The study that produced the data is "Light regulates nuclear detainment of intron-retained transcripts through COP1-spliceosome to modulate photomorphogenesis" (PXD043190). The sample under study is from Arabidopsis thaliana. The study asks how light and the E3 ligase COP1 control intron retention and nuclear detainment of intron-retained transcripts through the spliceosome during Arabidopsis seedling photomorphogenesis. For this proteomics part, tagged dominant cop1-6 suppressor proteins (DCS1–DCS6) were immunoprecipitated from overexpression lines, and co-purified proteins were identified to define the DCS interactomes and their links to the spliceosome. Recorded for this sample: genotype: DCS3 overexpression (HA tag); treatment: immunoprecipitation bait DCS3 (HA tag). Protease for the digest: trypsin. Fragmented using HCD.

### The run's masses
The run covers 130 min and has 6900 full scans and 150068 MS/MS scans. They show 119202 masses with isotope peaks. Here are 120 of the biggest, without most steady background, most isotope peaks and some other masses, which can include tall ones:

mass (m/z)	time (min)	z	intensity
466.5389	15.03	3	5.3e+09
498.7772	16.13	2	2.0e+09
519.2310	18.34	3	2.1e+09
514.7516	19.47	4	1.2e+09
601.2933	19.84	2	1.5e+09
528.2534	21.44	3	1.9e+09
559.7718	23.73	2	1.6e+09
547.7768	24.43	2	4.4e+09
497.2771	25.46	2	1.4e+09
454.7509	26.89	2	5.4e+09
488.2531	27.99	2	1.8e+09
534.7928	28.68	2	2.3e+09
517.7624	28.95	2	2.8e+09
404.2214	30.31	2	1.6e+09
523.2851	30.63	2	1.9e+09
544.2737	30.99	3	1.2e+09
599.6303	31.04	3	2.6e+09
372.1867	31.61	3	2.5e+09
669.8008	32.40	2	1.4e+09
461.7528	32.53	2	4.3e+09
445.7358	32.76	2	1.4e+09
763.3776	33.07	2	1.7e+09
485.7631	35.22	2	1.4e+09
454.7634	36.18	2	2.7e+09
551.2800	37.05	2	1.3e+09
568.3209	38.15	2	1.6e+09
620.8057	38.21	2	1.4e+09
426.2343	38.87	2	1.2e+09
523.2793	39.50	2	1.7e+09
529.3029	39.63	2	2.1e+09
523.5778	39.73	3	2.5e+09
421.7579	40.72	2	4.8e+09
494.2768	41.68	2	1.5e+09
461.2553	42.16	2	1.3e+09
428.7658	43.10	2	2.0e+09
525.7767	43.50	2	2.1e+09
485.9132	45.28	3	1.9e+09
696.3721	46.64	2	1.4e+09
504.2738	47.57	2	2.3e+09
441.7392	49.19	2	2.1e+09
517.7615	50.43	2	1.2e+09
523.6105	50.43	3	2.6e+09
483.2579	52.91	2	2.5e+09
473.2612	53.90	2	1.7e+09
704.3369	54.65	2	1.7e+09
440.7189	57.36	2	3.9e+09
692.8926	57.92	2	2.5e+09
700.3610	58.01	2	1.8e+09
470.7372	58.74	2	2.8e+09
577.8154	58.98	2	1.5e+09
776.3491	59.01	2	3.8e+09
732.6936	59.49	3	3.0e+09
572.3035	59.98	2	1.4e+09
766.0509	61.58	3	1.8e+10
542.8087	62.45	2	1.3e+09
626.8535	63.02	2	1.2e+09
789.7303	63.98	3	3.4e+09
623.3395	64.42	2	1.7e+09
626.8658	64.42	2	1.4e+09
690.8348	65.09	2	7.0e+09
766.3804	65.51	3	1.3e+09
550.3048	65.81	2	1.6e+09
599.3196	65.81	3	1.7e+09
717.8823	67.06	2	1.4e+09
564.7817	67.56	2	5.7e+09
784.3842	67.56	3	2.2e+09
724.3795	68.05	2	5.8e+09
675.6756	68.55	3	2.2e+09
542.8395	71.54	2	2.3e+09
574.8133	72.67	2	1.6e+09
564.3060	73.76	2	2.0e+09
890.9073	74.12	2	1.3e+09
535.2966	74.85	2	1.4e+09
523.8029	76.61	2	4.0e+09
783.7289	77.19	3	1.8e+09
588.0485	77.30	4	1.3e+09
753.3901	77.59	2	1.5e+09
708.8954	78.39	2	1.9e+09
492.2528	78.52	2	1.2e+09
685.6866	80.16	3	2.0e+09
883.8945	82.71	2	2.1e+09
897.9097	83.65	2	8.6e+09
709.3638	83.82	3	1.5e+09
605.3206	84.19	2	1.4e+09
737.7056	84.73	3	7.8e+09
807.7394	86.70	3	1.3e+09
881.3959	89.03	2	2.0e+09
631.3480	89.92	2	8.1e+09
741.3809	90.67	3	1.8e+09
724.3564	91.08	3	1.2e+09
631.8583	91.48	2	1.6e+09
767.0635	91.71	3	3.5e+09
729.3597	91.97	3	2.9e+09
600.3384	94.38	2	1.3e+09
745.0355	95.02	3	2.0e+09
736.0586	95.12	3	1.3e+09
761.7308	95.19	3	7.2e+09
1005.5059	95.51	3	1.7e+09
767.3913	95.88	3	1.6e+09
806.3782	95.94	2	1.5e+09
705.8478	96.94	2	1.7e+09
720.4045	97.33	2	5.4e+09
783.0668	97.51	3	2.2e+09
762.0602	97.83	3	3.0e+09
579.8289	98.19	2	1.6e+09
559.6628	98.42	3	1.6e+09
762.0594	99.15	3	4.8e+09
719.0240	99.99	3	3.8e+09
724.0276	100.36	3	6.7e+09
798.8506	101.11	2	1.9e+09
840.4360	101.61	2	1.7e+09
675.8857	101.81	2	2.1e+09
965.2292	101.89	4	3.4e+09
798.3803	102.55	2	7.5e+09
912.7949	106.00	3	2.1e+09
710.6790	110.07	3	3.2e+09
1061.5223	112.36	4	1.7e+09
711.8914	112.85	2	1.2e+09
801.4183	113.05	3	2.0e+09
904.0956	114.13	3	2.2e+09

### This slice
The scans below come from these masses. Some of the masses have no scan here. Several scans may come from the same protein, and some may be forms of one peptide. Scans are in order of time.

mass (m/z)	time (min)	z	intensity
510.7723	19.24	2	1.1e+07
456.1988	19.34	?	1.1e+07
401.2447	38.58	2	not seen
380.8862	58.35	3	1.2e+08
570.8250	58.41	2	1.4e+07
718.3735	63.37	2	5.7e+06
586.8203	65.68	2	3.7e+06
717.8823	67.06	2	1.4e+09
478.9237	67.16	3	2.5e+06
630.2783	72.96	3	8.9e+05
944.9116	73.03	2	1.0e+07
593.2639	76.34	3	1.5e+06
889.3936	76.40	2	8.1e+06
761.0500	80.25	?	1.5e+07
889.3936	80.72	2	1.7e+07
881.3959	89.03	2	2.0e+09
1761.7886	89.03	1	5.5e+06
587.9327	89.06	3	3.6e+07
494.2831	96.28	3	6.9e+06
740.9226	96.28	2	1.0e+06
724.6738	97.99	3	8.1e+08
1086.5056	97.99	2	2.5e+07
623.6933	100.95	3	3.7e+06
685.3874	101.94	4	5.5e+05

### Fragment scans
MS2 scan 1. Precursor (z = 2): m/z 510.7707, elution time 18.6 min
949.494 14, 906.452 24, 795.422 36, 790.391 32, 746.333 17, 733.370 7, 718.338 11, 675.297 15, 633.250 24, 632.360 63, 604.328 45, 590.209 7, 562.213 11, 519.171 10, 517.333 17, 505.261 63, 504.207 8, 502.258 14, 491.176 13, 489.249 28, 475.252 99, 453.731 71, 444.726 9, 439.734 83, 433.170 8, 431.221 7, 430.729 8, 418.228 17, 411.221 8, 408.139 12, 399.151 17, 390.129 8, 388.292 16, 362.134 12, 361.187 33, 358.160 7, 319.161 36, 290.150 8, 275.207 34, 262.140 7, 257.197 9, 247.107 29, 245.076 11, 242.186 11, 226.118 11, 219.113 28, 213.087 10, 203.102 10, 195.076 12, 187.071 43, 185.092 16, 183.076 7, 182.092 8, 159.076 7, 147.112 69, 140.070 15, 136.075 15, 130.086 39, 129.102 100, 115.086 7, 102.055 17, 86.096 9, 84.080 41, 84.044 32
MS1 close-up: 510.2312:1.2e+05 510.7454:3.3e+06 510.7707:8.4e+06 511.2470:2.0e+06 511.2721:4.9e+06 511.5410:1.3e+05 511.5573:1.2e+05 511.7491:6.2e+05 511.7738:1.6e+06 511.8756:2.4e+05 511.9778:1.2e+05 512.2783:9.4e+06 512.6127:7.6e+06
Peptide call: AAT[-18.0106]YDEIKK
Est. probability: 90%
Also possible: none
From: Glyceraldehyde-3-phosphate dehydrogenase GAPC2, cytosolic (GAPC2, Q9FX54) (or a close relative)
Peak labels: y1 at 147.112; y2 at 275.207; y3 at 388.292; y4 at 517.333; y5 at 632.360; y6 at 795.422; y7++ at 439.734; y8 at 949.494; y8++ at 475.252; b3 at 226.118; b5 at 504.207; b6 at 633.250; b7 at 746.333; y1-H2O at 129.102; y1-NH3 at 130.086; y2-H2O at 257.197; y7-H2O++ at 430.729; y7-NH3++ at 431.221; a2 at 115.086; a7 at 718.338; precursor-NH3++ at 502.258; internal DEI at 358.160; internal T[-18.0106]YD at 362.134; internal YDE-H2O at 390.129; internal YDE at 408.139; internal AT[-18.0106]YD at 433.170; internal T[-18.0106]YDE at 491.176; imm E-H2O at 84.044; imm K-NH3 at 84.080; imm L/I at 86.096; imm E at 102.055; imm Y at 136.075

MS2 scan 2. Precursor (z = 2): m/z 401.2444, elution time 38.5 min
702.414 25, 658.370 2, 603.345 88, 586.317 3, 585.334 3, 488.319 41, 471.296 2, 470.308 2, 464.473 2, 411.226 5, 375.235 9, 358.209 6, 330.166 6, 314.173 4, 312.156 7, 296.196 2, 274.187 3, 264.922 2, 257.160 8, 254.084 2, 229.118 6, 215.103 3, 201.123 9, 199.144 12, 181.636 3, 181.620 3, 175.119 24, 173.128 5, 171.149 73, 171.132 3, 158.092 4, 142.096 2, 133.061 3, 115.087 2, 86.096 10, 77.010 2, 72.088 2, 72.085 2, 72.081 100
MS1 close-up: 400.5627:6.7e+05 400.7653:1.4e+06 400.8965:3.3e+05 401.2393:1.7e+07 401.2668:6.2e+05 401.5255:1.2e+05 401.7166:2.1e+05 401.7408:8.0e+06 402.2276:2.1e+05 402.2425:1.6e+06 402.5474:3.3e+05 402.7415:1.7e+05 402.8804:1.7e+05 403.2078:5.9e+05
Peptide call: VVDLTVR
Est. probability: 99%
Also possible: none
From: Glyceraldehyde-3-phosphate dehydrogenase GAPC2, cytosolic (GAPC2, Q9FX54) (or a close relative)
Peak labels: y1 at 175.119; y2 at 274.187; y3 at 375.235; y4 at 488.319; y5 at 603.345; y6 at 702.414; b2 at 199.144; b3 at 314.173; y1-NH3 at 158.092; y2-NH3 at 257.160; y3-NH3 at 358.209; y4-H2O at 470.308; y4-NH3 at 471.296; y5-H2O at 585.334; y5-NH3 at 586.317; a2 at 171.149; internal TV-CO at 173.128; internal TV at 201.123; internal VD at 215.103; internal DL at 229.118; internal DLT-H2O at 312.156; internal DLT at 330.166; imm V at 72.081; imm L/I at 86.096

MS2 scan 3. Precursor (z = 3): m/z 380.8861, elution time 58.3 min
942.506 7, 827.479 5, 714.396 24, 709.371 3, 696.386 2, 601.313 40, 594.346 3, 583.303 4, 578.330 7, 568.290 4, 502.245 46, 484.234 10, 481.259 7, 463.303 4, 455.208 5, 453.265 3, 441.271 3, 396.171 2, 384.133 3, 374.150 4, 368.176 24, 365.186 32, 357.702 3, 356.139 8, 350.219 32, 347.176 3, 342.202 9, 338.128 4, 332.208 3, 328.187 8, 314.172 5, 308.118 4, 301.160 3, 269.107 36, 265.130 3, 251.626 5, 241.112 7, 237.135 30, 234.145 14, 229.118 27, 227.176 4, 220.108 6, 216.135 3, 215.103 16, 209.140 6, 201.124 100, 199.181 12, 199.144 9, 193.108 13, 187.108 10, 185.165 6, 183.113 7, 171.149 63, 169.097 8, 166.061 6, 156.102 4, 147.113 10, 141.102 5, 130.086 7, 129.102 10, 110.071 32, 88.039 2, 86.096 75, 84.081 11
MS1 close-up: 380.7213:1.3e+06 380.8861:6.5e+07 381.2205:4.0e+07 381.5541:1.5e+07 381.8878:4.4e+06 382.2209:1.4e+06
Peptide call: VVDLIVHMSK
Est. probability: 99%
Also possible: none
From: Glyceraldehyde-3-phosphate dehydrogenase GAPC2, cytosolic (GAPC2, Q9FX54) (or a close relative)
Peak labels: y1 at 147.113; y2 at 234.145; y3 at 365.186; y4 at 502.245; y4++ at 251.626; y5 at 601.313; y5++ at 301.160; y6 at 714.396; y6++ at 357.702; y7 at 827.479; y8 at 942.506; b2 at 199.144; b3 at 314.172; y1-H2O at 129.102; y1-NH3 at 130.086; y2-H2O at 216.135; y3-H2O at 347.176; y4-H2O at 484.234; y5-H2O at 583.303; y6-H2O at 696.386; a2 at 171.149; internal VD-CO at 187.108; internal LI-CO at 199.181; internal DL-CO at 201.124; internal VH-CO at 209.140; internal VD at 215.103; internal LI at 227.176; internal DL at 229.118; internal VH at 237.135; internal HM-CO at 241.112; internal HM at 269.107; internal VDL at 328.187; internal HMS-H2O at 338.128; internal DLI at 342.202; internal IVH at 350.219; internal HMS at 356.139; internal VHM at 368.176; internal VDLI at 441.271; internal VHMS at 455.208; internal LIVH at 463.303; internal IVHM at 481.259; imm K-NH3 at 84.081; imm L/I at 86.096; imm D at 88.039; imm H at 110.071

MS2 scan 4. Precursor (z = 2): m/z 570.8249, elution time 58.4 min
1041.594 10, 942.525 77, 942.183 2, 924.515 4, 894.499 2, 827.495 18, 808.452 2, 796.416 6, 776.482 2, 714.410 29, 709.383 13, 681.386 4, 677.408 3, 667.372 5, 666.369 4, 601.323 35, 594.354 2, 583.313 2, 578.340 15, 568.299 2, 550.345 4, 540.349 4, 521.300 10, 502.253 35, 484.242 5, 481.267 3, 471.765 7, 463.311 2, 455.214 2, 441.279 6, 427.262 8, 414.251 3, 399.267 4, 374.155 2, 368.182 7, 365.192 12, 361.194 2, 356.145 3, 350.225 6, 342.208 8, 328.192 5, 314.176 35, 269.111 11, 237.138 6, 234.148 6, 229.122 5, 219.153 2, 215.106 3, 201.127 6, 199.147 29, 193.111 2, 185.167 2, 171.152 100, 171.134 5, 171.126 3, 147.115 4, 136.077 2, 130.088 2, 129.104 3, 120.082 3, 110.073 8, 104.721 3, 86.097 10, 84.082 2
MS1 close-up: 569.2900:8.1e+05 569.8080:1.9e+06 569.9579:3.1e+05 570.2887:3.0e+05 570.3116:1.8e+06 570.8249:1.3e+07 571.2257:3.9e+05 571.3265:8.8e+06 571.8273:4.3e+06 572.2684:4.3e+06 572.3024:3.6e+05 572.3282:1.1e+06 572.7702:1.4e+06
The same neutral mass as scan 3, at another charge and at about the same time. The peaks in common include that scan's y1, y2, y3, y4, y5, y6, y7 and y8.
Peptide call: VVDLIVHMSK
Est. probability: 99%
Also possible: none
From: Glyceraldehyde-3-phosphate dehydrogenase GAPC2, cytosolic (GAPC2, Q9FX54) (or a close relative)
Peak labels: y1 at 147.115; y2 at 234.148; y3 at 365.192; y4 at 502.253; y5 at 601.323; y6 at 714.410; y7 at 827.495; y7++ at 414.251; y8 at 942.525; y8++ at 471.765; y9 at 1041.594; y9++ at 521.300; b2 at 199.147; b3 at 314.176; b4 at 427.262; b5 at 540.349; b7 at 776.482; y1-H2O at 129.104; y1-NH3 at 130.088; y4-H2O at 484.242; y5-H2O at 583.313; y8-H2O at 924.515; a2 at 171.152; a4 at 399.267; internal DL-CO at 201.127; internal VD at 215.106; internal DL at 229.122; internal VH at 237.138; internal HM at 269.111; internal VDL at 328.192; internal DLI at 342.208; internal IVH at 350.225; internal HMS at 356.145; internal VHM at 368.182; internal VDLI at 441.279; internal VHMS at 455.214; internal LIVH at 463.311; internal IVHM at 481.267; imm K-NH3 at 84.082; imm L/I at 86.097; imm H at 110.073

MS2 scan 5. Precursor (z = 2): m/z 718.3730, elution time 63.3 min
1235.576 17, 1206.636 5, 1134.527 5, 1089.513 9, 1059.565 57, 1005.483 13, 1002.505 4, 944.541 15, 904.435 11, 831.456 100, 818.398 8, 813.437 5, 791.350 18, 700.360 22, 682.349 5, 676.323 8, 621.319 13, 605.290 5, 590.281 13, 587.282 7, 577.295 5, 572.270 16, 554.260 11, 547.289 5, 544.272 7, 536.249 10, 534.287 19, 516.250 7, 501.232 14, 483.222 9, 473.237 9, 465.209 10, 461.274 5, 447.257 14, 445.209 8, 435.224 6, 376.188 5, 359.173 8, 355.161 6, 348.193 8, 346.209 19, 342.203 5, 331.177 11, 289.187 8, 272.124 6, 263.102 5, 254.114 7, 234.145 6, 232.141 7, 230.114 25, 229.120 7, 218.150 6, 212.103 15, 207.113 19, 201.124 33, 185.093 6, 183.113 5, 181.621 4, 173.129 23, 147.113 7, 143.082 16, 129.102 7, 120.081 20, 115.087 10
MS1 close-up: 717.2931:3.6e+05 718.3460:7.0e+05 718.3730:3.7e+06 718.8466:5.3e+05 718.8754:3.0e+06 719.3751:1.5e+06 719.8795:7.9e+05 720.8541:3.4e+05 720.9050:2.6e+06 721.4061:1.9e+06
Peptide call: AASFN[+0.9840]IIPSSTGAAK
Est. probability: 98%
Also possible: none
From: Glyceraldehyde-3-phosphate dehydrogenase GAPC2, cytosolic (GAPC2, Q9FX54) (or a close relative)
Peak labels: y1 at 147.113; y2 at 218.150; y3 at 289.187; y4 at 346.209; y5 at 447.257; y6 at 534.287; y7 at 621.319; y9 at 831.456; y10 at 944.541; y11 at 1059.565; y12 at 1206.636; b2 at 143.082; b3 at 230.114; b6 at 605.290; y1-H2O at 129.102; y2-NH3 at 201.124; b3-H2O at 212.103; b4-H2O at 359.173; b6-H2O at 587.282; b7-H2O at 700.360; a2 at 115.087; a6 at 577.295; internal PS at 185.093; internal N[+0.9840]I at 229.120; internal PSS-H2O at 254.114; internal FN[+0.9840] at 263.102; internal PSS at 272.124; internal N[+0.9840]II at 342.203; internal FN[+0.9840]I at 376.188; internal PSSTGA at 501.232; imm F at 120.081

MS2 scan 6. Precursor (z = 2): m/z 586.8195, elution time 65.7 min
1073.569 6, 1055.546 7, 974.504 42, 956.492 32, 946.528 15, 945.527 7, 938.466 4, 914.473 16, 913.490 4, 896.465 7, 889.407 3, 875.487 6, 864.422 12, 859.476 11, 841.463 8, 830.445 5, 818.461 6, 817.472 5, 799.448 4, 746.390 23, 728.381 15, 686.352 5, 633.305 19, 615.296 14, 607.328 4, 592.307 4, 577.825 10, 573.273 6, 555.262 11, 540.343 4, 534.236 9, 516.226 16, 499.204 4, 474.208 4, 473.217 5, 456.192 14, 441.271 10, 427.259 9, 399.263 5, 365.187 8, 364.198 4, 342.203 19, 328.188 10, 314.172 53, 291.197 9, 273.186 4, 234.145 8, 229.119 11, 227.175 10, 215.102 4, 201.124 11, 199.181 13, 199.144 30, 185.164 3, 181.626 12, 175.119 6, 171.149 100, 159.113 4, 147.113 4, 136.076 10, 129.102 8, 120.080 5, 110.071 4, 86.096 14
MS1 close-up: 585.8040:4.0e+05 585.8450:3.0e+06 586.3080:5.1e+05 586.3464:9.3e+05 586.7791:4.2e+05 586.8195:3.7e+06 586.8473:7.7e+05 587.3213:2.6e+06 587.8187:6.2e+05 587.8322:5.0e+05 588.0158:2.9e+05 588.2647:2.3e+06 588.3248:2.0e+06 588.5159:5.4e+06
Relative to scan 3, this peptide measures about 31.99 Da heavier. The peaks in common include scan 3's b2, b3, y1 and y2. Shifted by that mass: scan 3's y4 to 534.236, y5 to 633.305, y6 to 746.390, y7 to 859.476, y8 to 974.504.
Peptide call: VVDLIVHM[+31.9898]SK
Est. probability: 75%
Also possible: none
From: Glyceraldehyde-3-phosphate dehydrogenase GAPC2, cytosolic (GAPC2, Q9FX54) (or a close relative), if the peptide is right
Peak labels: y1 at 147.113; y2 at 234.145; y4 at 534.236; y5 at 633.305; y6 at 746.390; y7 at 859.476; y8 at 974.504; y9 at 1073.569; b2 at 199.144; b3 at 314.172; b4 at 427.259; b5 at 540.343; y1-H2O at 129.102; y4-H2O at 516.226; y5-H2O at 615.296; y6-H2O at 728.381; y6-NH3++ at 365.187; y7-H2O at 841.463; y8-H2O at 956.492; y9-H2O at 1055.546; a2 at 171.149; a4 at 399.263; precursor-H2O++ at 577.825; internal LI-CO at 199.181; internal DL-CO at 201.124; internal VD at 215.102; internal LI at 227.175; internal DL at 229.119; internal VDL at 328.188; internal DLI at 342.203; internal VDLI at 441.271; imm L/I at 86.096; imm H at 110.071

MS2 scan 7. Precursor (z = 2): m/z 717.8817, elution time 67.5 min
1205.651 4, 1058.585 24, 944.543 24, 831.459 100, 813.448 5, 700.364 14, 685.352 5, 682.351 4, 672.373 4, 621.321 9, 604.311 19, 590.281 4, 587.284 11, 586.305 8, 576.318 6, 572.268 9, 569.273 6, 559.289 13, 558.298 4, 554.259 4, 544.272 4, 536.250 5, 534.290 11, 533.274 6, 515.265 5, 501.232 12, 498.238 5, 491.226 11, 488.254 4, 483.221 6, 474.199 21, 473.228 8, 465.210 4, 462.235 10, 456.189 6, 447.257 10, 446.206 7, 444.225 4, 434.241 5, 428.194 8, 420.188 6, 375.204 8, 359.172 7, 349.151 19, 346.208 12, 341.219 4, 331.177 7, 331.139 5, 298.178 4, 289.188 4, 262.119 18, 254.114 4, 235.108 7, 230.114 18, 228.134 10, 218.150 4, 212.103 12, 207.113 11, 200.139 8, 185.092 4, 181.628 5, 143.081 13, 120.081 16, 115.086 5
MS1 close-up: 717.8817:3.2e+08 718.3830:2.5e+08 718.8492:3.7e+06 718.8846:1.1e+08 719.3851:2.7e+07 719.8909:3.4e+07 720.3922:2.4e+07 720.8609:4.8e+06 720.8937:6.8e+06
Relative to scan 5, this peptide measures about 0.98 Da lighter. Shared peaks include scan 5's y2, y3, y4, y5, y6, y7, y9 and y10. Moved by the same mass: that scan's b6 to 604.311, y11 to 1058.585, y12 to 1205.651.
Peptide call: AASFNIIPSSTGAAK
Est. probability: 99%
Also possible: none
From: Glyceraldehyde-3-phosphate dehydrogenase GAPC2, cytosolic (GAPC2, Q9FX54) (or a close relative)
Peak labels: y2 at 218.150; y3 at 289.188; y4 at 346.208; y5 at 447.257; y6 at 534.290; y7 at 621.321; y9 at 831.459; y10 at 944.543; y11 at 1058.585; y12 at 1205.651; b2 at 143.081; b3 at 230.114; b5 at 491.226; b6 at 604.311; y2-H2O at 200.139; y9-H2O at 813.448; b3-H2O at 212.103; b4-H2O at 359.172; b5-NH3 at 474.199; b6-H2O at 586.305; b6-NH3 at 587.284; b7-NH3 at 700.364; a2 at 115.086; a6 at 576.318; internal PS at 185.092; internal SF-CO at 207.113; internal NI at 228.134; internal SF at 235.108; internal FN at 262.119; internal IPS at 298.178; internal SFN-H2O at 331.139; internal NII at 341.219; internal SFN at 349.151; internal FNI at 375.204; internal ASFN at 420.188; internal SFNI at 462.235; internal PSSTGA at 501.232; imm F at 120.081

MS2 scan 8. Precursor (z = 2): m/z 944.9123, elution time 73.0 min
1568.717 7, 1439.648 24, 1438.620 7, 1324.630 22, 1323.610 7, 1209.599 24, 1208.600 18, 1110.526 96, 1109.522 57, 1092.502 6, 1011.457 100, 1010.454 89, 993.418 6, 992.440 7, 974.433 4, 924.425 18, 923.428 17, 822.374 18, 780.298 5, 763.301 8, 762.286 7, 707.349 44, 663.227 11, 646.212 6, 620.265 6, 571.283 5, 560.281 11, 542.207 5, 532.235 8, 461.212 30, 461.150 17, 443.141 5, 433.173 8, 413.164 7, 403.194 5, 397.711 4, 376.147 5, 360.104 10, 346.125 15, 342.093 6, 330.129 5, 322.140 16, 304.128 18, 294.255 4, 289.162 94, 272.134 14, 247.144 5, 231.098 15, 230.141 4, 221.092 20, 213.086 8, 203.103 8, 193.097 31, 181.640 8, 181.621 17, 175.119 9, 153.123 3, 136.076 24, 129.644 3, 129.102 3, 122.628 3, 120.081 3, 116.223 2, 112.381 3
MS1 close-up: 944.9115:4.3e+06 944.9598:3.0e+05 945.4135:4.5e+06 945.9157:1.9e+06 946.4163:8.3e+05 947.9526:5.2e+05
Peptide call: GYTEDDVVSTDFVGDNR
Est. probability: 99%
Also possible: none
From: Glyceraldehyde-3-phosphate dehydrogenase GAPC2, cytosolic (GAPC2, Q9FX54) (or a close relative)
Peak labels: y1 at 175.119; y2 at 289.162; y4 at 461.212; y5 at 560.281; y6 at 707.349; y7 at 822.374; y8 at 923.428; y9 at 1010.454; y10 at 1109.522; y11 at 1208.600; y12 at 1323.610; b2 at 221.092; b3 at 322.140; b7 at 780.298; y2-NH3 at 272.134; y9-H2O at 992.440; y9-NH3 at 993.418; y10-NH3 at 1092.502; b3-H2O at 304.128; b4-H2O at 433.173; b6-H2O at 663.227; b7-H2O at 762.286; a2 at 193.097; internal TE-CO at 203.103; internal TE-H2O at 213.086; internal TE at 231.098; internal FV at 247.144; internal DDV at 330.129; internal EDD-H2O at 342.093; internal TED at 346.125; internal EDD at 360.104; internal TEDD at 461.150; imm F at 120.081; imm Y at 136.076; y8 iso1 at 924.425; y9 iso1 at 1011.457; y11 iso1 at 1209.599

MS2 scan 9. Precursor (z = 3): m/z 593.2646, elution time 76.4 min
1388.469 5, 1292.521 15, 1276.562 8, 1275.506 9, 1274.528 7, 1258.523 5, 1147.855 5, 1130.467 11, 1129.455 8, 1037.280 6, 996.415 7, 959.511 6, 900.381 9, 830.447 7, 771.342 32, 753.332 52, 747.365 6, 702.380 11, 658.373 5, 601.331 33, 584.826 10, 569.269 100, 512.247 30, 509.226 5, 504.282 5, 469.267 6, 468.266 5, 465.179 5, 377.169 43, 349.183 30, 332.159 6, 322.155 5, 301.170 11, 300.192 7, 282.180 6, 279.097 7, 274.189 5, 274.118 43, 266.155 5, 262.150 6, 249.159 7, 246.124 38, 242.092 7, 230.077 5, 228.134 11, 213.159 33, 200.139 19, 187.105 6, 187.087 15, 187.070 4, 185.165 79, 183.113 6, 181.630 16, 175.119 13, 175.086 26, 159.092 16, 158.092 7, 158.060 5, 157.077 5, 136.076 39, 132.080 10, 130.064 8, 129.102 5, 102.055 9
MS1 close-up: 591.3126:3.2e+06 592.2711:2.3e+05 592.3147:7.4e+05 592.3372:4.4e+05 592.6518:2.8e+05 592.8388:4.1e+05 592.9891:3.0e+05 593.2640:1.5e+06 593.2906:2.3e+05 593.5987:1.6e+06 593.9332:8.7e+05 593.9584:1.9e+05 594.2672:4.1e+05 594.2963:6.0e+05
Peptide call: LVSWYDNEW[+15.9949]GYSSR
Est. probability: 90%
Also possible: none
From: Glyceraldehyde-3-phosphate dehydrogenase GAPC2, cytosolic (GAPC2, Q9FX54) (or a close relative)
Peak labels: y1 at 175.119; y2 at 262.150; y3 at 349.183; y4 at 512.247; y5 at 569.269; y6 at 771.342; y7 at 900.381; y9 at 1129.455; y10 at 1292.521; b2 at 213.159; b3 at 300.192; y1-NH3 at 158.092; y3-NH3 at 332.159; y6-H2O at 753.332; y6-H2O++ at 377.169; y8-H2O at 996.415; b3-H2O at 282.180; b4-H2O at 468.266; a2 at 185.165; internal DN at 230.077; internal SW-CO at 246.124; internal SW at 274.118; internal YD at 279.097; internal WYD at 465.179; imm E at 102.055; imm Y at 136.076; imm W at 159.092

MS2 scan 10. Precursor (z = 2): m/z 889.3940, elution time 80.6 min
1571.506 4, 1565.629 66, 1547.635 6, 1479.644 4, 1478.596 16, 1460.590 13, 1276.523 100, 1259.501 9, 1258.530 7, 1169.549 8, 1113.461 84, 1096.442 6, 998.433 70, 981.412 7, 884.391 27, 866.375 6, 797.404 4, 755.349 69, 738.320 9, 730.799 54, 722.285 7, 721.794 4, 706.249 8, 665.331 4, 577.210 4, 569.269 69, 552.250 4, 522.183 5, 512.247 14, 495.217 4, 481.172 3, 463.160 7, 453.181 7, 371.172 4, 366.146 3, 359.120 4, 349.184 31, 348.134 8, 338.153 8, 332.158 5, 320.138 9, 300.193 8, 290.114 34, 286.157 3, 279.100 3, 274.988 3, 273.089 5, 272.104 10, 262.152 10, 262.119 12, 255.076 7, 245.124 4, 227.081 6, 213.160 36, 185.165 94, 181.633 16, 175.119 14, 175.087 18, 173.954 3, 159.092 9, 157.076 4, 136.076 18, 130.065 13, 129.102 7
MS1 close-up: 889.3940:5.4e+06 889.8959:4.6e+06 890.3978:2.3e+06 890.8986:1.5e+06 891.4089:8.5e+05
The same neutral mass as scan 9, at another charge, but 4 min later. A modification may sit on another residue here, which would move the fragments between the two sites. Recurring here: scan 9's b2, b3, y1, y2, y3, y4 and y5.
Peptide call: LVSW[+15.9949]YDNEWGYSSR
Est. probability: 90%
Also possible: none
From: Glyceraldehyde-3-phosphate dehydrogenase GAPC2, cytosolic (GAPC2, Q9FX54) (or a close relative)
Peak labels: y1 at 175.119; y2 at 262.152; y3 at 349.184; y4 at 512.247; y5 at 569.269; y6 at 755.349; y7 at 884.391; y8 at 998.433; y9 at 1113.461; y10 at 1276.523; y11 at 1478.596; y12 at 1565.629; b2 at 213.160; b3 at 300.193; b5 at 665.331; y2-NH3 at 245.124; y3-NH3 at 332.158; y4-NH3 at 495.217; y6-NH3 at 738.320; y7-H2O at 866.375; y8-NH3 at 981.412; y9-NH3 at 1096.442; y10-NH3 at 1259.501; y11-H2O at 1460.590; y11-H2O++ at 730.799; y12-H2O at 1547.635; a2 at 185.165; internal SW[+15.9949]-CO at 262.119; internal SW[+15.9949]-H2O at 272.104; internal YD at 279.100; internal SW[+15.9949] at 290.114; internal W[+15.9949]Y-CO at 338.153; internal DNE at 359.120; internal W[+15.9949]Y at 366.146; internal SW[+15.9949]Y at 453.181; internal W[+15.9949]YD at 481.172; internal YDNE at 522.183; internal VSW[+15.9949]Y at 552.250; imm Y at 136.076; imm W at 159.092

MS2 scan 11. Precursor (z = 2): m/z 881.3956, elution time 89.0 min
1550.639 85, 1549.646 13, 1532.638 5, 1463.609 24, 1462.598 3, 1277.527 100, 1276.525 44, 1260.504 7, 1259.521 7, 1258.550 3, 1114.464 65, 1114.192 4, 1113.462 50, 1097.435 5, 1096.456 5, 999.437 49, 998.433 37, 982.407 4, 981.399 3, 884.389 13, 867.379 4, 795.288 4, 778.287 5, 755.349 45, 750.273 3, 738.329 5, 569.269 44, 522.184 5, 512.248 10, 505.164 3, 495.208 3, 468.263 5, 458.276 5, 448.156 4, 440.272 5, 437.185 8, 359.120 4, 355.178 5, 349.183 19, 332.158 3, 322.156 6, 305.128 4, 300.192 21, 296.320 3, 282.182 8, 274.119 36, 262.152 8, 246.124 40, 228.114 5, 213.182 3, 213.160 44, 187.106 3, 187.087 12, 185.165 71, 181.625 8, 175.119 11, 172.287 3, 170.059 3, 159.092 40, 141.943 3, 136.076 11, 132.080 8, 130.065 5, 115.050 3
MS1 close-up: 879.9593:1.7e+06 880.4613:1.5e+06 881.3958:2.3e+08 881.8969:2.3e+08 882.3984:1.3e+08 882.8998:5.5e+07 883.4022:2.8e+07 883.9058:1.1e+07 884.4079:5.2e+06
Compared with scan 9, the neutral mass is about 16.00 Da lighter. Recurring here: scan 9's b2, b3, y1, y2, y3, y4 and y5. Shifted by that mass: scan 9's y6 to 755.349, y7 to 884.389, y9 to 1113.462, y10 to 1276.525.
Peptide call: LVSWYDNEWGYSSR
Est. probability: 99%
Also possible: none
From: Glyceraldehyde-3-phosphate dehydrogenase GAPC2, cytosolic (GAPC2, Q9FX54) (or a close relative)
Peak labels: y1 at 175.119; y2 at 262.152; y3 at 349.183; y4 at 512.248; y5 at 569.269; y6 at 755.349; y7 at 884.389; y8 at 998.433; y9 at 1113.462; y10 at 1276.525; y11 at 1462.598; y12 at 1549.646; b2 at 213.160; b3 at 300.192; y3-NH3 at 332.158; y6-NH3 at 738.329; y8-NH3 at 981.399; b3-H2O at 282.182; b4-H2O at 468.263; a2 at 185.165; internal VS at 187.106; internal SW-CO at 246.124; internal SW at 274.119; internal DNE at 359.120; internal SWY at 437.185; internal YDNE at 522.184; imm Y at 136.076; imm W at 159.092; y8-NH3 iso1 at 982.407; y9 iso1 at 1114.464

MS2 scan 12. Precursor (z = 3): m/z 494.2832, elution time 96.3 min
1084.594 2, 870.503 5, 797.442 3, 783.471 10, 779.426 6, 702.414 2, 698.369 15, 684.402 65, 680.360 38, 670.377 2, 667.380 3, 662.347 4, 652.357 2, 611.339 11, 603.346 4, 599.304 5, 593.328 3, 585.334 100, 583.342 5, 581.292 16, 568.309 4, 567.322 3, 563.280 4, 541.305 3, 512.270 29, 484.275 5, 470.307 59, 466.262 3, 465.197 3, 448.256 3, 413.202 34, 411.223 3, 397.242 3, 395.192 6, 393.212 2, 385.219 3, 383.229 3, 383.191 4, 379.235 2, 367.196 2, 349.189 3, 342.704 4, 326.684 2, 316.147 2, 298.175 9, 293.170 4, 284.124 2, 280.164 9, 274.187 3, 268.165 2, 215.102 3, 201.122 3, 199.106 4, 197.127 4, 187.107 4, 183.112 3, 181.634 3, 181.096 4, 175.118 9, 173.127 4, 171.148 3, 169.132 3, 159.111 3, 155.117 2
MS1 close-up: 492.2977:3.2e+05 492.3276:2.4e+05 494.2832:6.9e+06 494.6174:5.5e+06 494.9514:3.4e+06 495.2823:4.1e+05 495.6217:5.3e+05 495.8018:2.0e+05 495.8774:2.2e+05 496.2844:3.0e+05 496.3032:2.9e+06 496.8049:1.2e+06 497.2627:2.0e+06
Peptide call: VPTVDVSVVDLT[-18.0106]VR
Est. probability: 85%
Also possible: none
From: Glyceraldehyde-3-phosphate dehydrogenase GAPC2, cytosolic (GAPC2, Q9FX54) (or a close relative)
Peak labels: y1 at 175.118; y2 at 274.187; y4 at 470.307; y5 at 585.334; y5++ at 293.170; y6 at 684.402; y6++ at 342.704; y7 at 783.471; y8 at 870.503; y10 at 1084.594; b2 at 197.127; b3 at 298.175; b4 at 397.242; b5 at 512.270; b6 at 611.339; b7 at 698.369; b8 at 797.442; y5-H2O at 567.322; y5-NH3 at 568.309; y6-NH3 at 667.380; y7-H2O++ at 383.229; b3-H2O at 280.164; b4-H2O at 379.235; b6-H2O at 593.328; b7-H2O at 680.360; b8-H2O at 779.426; a2 at 169.132; a5 at 484.275; a6 at 583.342; a7 at 670.377; internal T[-18.0106]V-CO at 155.117; internal VS-CO at 159.111; internal TV-CO at 173.127; internal PT-H2O at 181.096; internal T[-18.0106]V at 183.112; internal VS at 187.107; internal PT at 199.106; internal TV at 201.122; internal VD at 215.102; internal TVD at 316.147; internal VDLT[-18.0106] at 411.223; internal PTVD at 413.202; internal PTVDVS at 599.304

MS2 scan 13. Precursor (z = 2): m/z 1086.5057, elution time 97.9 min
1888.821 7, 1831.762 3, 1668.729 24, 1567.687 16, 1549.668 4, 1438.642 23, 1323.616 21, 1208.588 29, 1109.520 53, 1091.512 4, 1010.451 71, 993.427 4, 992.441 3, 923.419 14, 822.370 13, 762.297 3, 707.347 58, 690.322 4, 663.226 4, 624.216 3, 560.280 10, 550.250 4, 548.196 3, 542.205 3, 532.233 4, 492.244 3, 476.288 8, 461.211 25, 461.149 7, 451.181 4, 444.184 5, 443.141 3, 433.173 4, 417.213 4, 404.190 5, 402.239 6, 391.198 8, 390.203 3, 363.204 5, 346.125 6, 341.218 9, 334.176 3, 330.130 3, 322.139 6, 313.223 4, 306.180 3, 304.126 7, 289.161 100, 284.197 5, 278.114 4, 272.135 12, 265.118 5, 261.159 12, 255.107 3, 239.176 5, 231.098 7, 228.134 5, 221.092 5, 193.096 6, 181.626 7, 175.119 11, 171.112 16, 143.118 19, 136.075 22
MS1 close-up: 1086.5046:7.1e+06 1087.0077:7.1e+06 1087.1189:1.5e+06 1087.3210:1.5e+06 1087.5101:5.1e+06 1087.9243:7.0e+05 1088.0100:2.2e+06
Against scan 8, the neutral mass is about 283.19 Da heavier. The peaks in common include scan 8's y5, y6, y7, y8, y9, y10, y11 and y12.
Peptide call: GILGYTEDDVVSTDFVGDNR
Est. probability: 99%
Also possible: none
From: Glyceraldehyde-3-phosphate dehydrogenase GAPC2, cytosolic (GAPC2, Q9FX54) (or a close relative)
Peak labels: y1 at 175.119; y2 at 289.161; y3 at 404.190; y4 at 461.211; y5 at 560.280; y6 at 707.347; y7 at 822.370; y8 at 923.419; y9 at 1010.451; y10 at 1109.520; y11 at 1208.588; y12 at 1323.616; y13 at 1438.642; y14 at 1567.687; y15 at 1668.729; y17 at 1888.821; b2 at 171.112; b3 at 284.197; b4 at 341.218; y2-NH3 at 272.135; y4-NH3 at 444.184; y6-NH3 at 690.322; y9-H2O at 992.441; y9-NH3 at 993.427; y10-H2O at 1091.512; y14-H2O at 1549.668; a2 at 143.118; a4 at 313.223; internal GY-CO at 193.096; internal GY at 221.092; internal TE at 231.098; internal YT at 265.118; internal GYT-H2O at 304.126; internal GYT at 322.139; internal DDV at 330.130; internal LGY at 334.176; internal TED at 346.125; internal GYTE at 451.181; internal TEDD at 461.149; imm Y at 136.075

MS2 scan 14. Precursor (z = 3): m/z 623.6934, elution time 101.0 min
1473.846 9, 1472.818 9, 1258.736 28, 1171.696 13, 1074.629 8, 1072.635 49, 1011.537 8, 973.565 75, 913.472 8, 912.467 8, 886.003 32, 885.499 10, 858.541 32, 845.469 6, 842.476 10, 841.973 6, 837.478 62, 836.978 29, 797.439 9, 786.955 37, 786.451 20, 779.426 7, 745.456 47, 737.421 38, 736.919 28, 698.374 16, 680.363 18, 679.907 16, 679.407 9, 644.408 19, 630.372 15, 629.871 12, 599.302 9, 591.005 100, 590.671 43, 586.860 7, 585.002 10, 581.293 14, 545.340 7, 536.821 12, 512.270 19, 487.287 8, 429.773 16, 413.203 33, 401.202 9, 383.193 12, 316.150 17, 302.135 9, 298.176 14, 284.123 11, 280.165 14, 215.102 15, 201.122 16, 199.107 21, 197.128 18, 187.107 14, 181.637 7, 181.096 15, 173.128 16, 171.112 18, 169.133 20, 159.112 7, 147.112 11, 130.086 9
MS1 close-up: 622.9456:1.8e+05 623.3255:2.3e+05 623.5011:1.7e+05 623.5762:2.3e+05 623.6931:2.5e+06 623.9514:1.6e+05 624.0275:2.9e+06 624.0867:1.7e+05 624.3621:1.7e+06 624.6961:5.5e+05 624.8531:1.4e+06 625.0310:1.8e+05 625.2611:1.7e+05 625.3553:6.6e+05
Against scan 12, the neutral mass is about 388.23 Da heavier. Recurring here: scan 12's b2, b3, b5, b7 and b8. Shifted by that mass, divided by the ion's charge: scan 12's y4 to 858.541 (y7 here), y5 to 973.565 (y8 here), y5++ to 487.287 (y8++ here), y6 to 1072.635 (y9 here), y6++ to 536.821 (y9++ here).
Peptide call: VPTVDVSVVDLTVRLEK
Est. probability: 99%
Also possible: none
From: Glyceraldehyde-3-phosphate dehydrogenase GAPC2, cytosolic (GAPC2, Q9FX54) (or a close relative)
Peak labels: y1 at 147.112; y4 at 545.340; y5 at 644.408; y6 at 745.456; y7 at 858.541; y7++ at 429.773; y8 at 973.565; y8++ at 487.287; y9 at 1072.635; y9++ at 536.821; y10 at 1171.696; y11 at 1258.736; y11++ at 629.871; y12++ at 679.407; y13 at 1472.818; y13++ at 736.919; y14++ at 786.451; y15++ at 836.978; y16++ at 885.499; y16+++ at 590.671; b2 at 197.128; b3 at 298.176; b5 at 512.270; b7 at 698.374; b8 at 797.439; b10 at 1011.537; y1-NH3 at 130.086; b3-H2O at 280.165; b7-H2O at 680.363; b8-H2O at 779.426; a2 at 169.133; internal VS-CO at 159.112; internal PT-CO at 171.112; internal TV-CO at 173.128; internal PT-H2O at 181.096; internal VS at 187.107; internal PT at 199.107; internal TV at 201.122; internal VD at 215.102; internal DVS-H2O at 284.123; internal DVS at 302.135; internal TVD at 316.150; internal VDVS at 401.202; internal PTVD at 413.203; internal PTVDVS at 599.302; y11++ iso1 at 630.372; y13++ iso1 at 737.421; y14++ iso1 at 786.955

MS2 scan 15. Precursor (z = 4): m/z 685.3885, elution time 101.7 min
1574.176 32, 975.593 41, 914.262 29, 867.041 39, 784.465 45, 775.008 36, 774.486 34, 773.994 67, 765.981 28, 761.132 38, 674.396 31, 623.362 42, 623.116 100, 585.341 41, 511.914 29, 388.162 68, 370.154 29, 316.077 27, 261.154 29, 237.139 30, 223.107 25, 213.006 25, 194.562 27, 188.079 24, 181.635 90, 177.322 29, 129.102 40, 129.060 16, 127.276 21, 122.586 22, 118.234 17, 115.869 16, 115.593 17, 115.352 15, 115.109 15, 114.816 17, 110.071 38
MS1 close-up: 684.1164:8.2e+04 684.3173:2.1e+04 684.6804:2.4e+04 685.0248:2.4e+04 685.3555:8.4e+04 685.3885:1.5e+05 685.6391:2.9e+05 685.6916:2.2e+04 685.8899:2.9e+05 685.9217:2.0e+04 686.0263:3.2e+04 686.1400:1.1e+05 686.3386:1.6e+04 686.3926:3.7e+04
Peptide call: SYHAFLASESVIKQIPRLLGPGLNK
Est. probability: 60%
Also possible: none
From: Large ribosomal subunit protein uL1y (RPL10AB, P59230), if the peptide is right
Peak labels: y2 at 261.154; y6 at 585.341; y14++ at 773.994; y16++ at 867.041; y22+++ at 784.465; b3 at 388.162; y1-H2O at 129.102; b3-H2O at 370.154; a2 at 223.107; imm H at 110.071

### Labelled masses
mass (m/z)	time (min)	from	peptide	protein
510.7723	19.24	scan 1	AAT[-18.0106]YDEIKK	GAPC2 (or a close relative)
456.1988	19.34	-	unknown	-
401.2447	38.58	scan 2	VVDLTVR	GAPC2 (or a close relative)
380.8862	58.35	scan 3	VVDLIVHMSK	GAPC2 (or a close relative)
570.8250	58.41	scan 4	VVDLIVHMSK	GAPC2 (or a close relative)
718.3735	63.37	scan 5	AASFN[+0.9840]IIPSSTGAAK	GAPC2 (or a close relative)
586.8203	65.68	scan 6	VVDLIVHM[+31.9898]SK (uncertain)	GAPC2 (or a close relative), if the peptide is right
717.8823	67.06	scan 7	AASFNIIPSSTGAAK	GAPC2 (or a close relative)
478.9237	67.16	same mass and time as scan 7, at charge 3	AASFNIIPSSTGAAK	GAPC2 (or a close relative)
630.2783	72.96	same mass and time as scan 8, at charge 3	GYTEDDVVSTDFVGDNR	GAPC2 (or a close relative)
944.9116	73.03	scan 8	GYTEDDVVSTDFVGDNR	GAPC2 (or a close relative)
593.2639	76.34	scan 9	LVSWYDNEW[+15.9949]GYSSR	GAPC2 (or a close relative)
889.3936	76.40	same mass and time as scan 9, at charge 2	LVSWYDNEW[+15.9949]GYSSR	GAPC2 (or a close relative)
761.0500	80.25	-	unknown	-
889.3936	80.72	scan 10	LVSW[+15.9949]YDNEWGYSSR	GAPC2 (or a close relative)
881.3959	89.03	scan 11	LVSWYDNEWGYSSR	GAPC2 (or a close relative)
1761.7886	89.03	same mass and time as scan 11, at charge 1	LVSWYDNEWGYSSR	GAPC2 (or a close relative)
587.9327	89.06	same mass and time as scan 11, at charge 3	LVSWYDNEWGYSSR	GAPC2 (or a close relative)
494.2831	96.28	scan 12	VPTVDVSVVDLT[-18.0106]VR	GAPC2 (or a close relative)
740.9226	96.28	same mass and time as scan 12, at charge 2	VPTVDVSVVDLT[-18.0106]VR	GAPC2 (or a close relative)
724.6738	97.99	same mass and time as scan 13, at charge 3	GILGYTEDDVVSTDFVGDNR	GAPC2 (or a close relative)
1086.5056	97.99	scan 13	GILGYTEDDVVSTDFVGDNR	GAPC2 (or a close relative)
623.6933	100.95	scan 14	VPTVDVSVVDLTVRLEK	GAPC2 (or a close relative)
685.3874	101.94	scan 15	SYHAFLASESVIKQIPRLLGPGLNK (uncertain)	RPL10AB, if the peptide is right

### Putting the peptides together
- Scans 1, 2, 3, 4, 5, 7, 8, 9, 10, 11, 12, 13 and 14: 9 peptides of Glyceraldehyde-3-phosphate dehydrogenase GAPC2, cytosolic (GAPC2, Q9FX54). These scans cover residues 205-219, 239-264, 276-295 and 314-337 of its 338 residues. Each could also come from a close relative. Scan 6 may belong here too.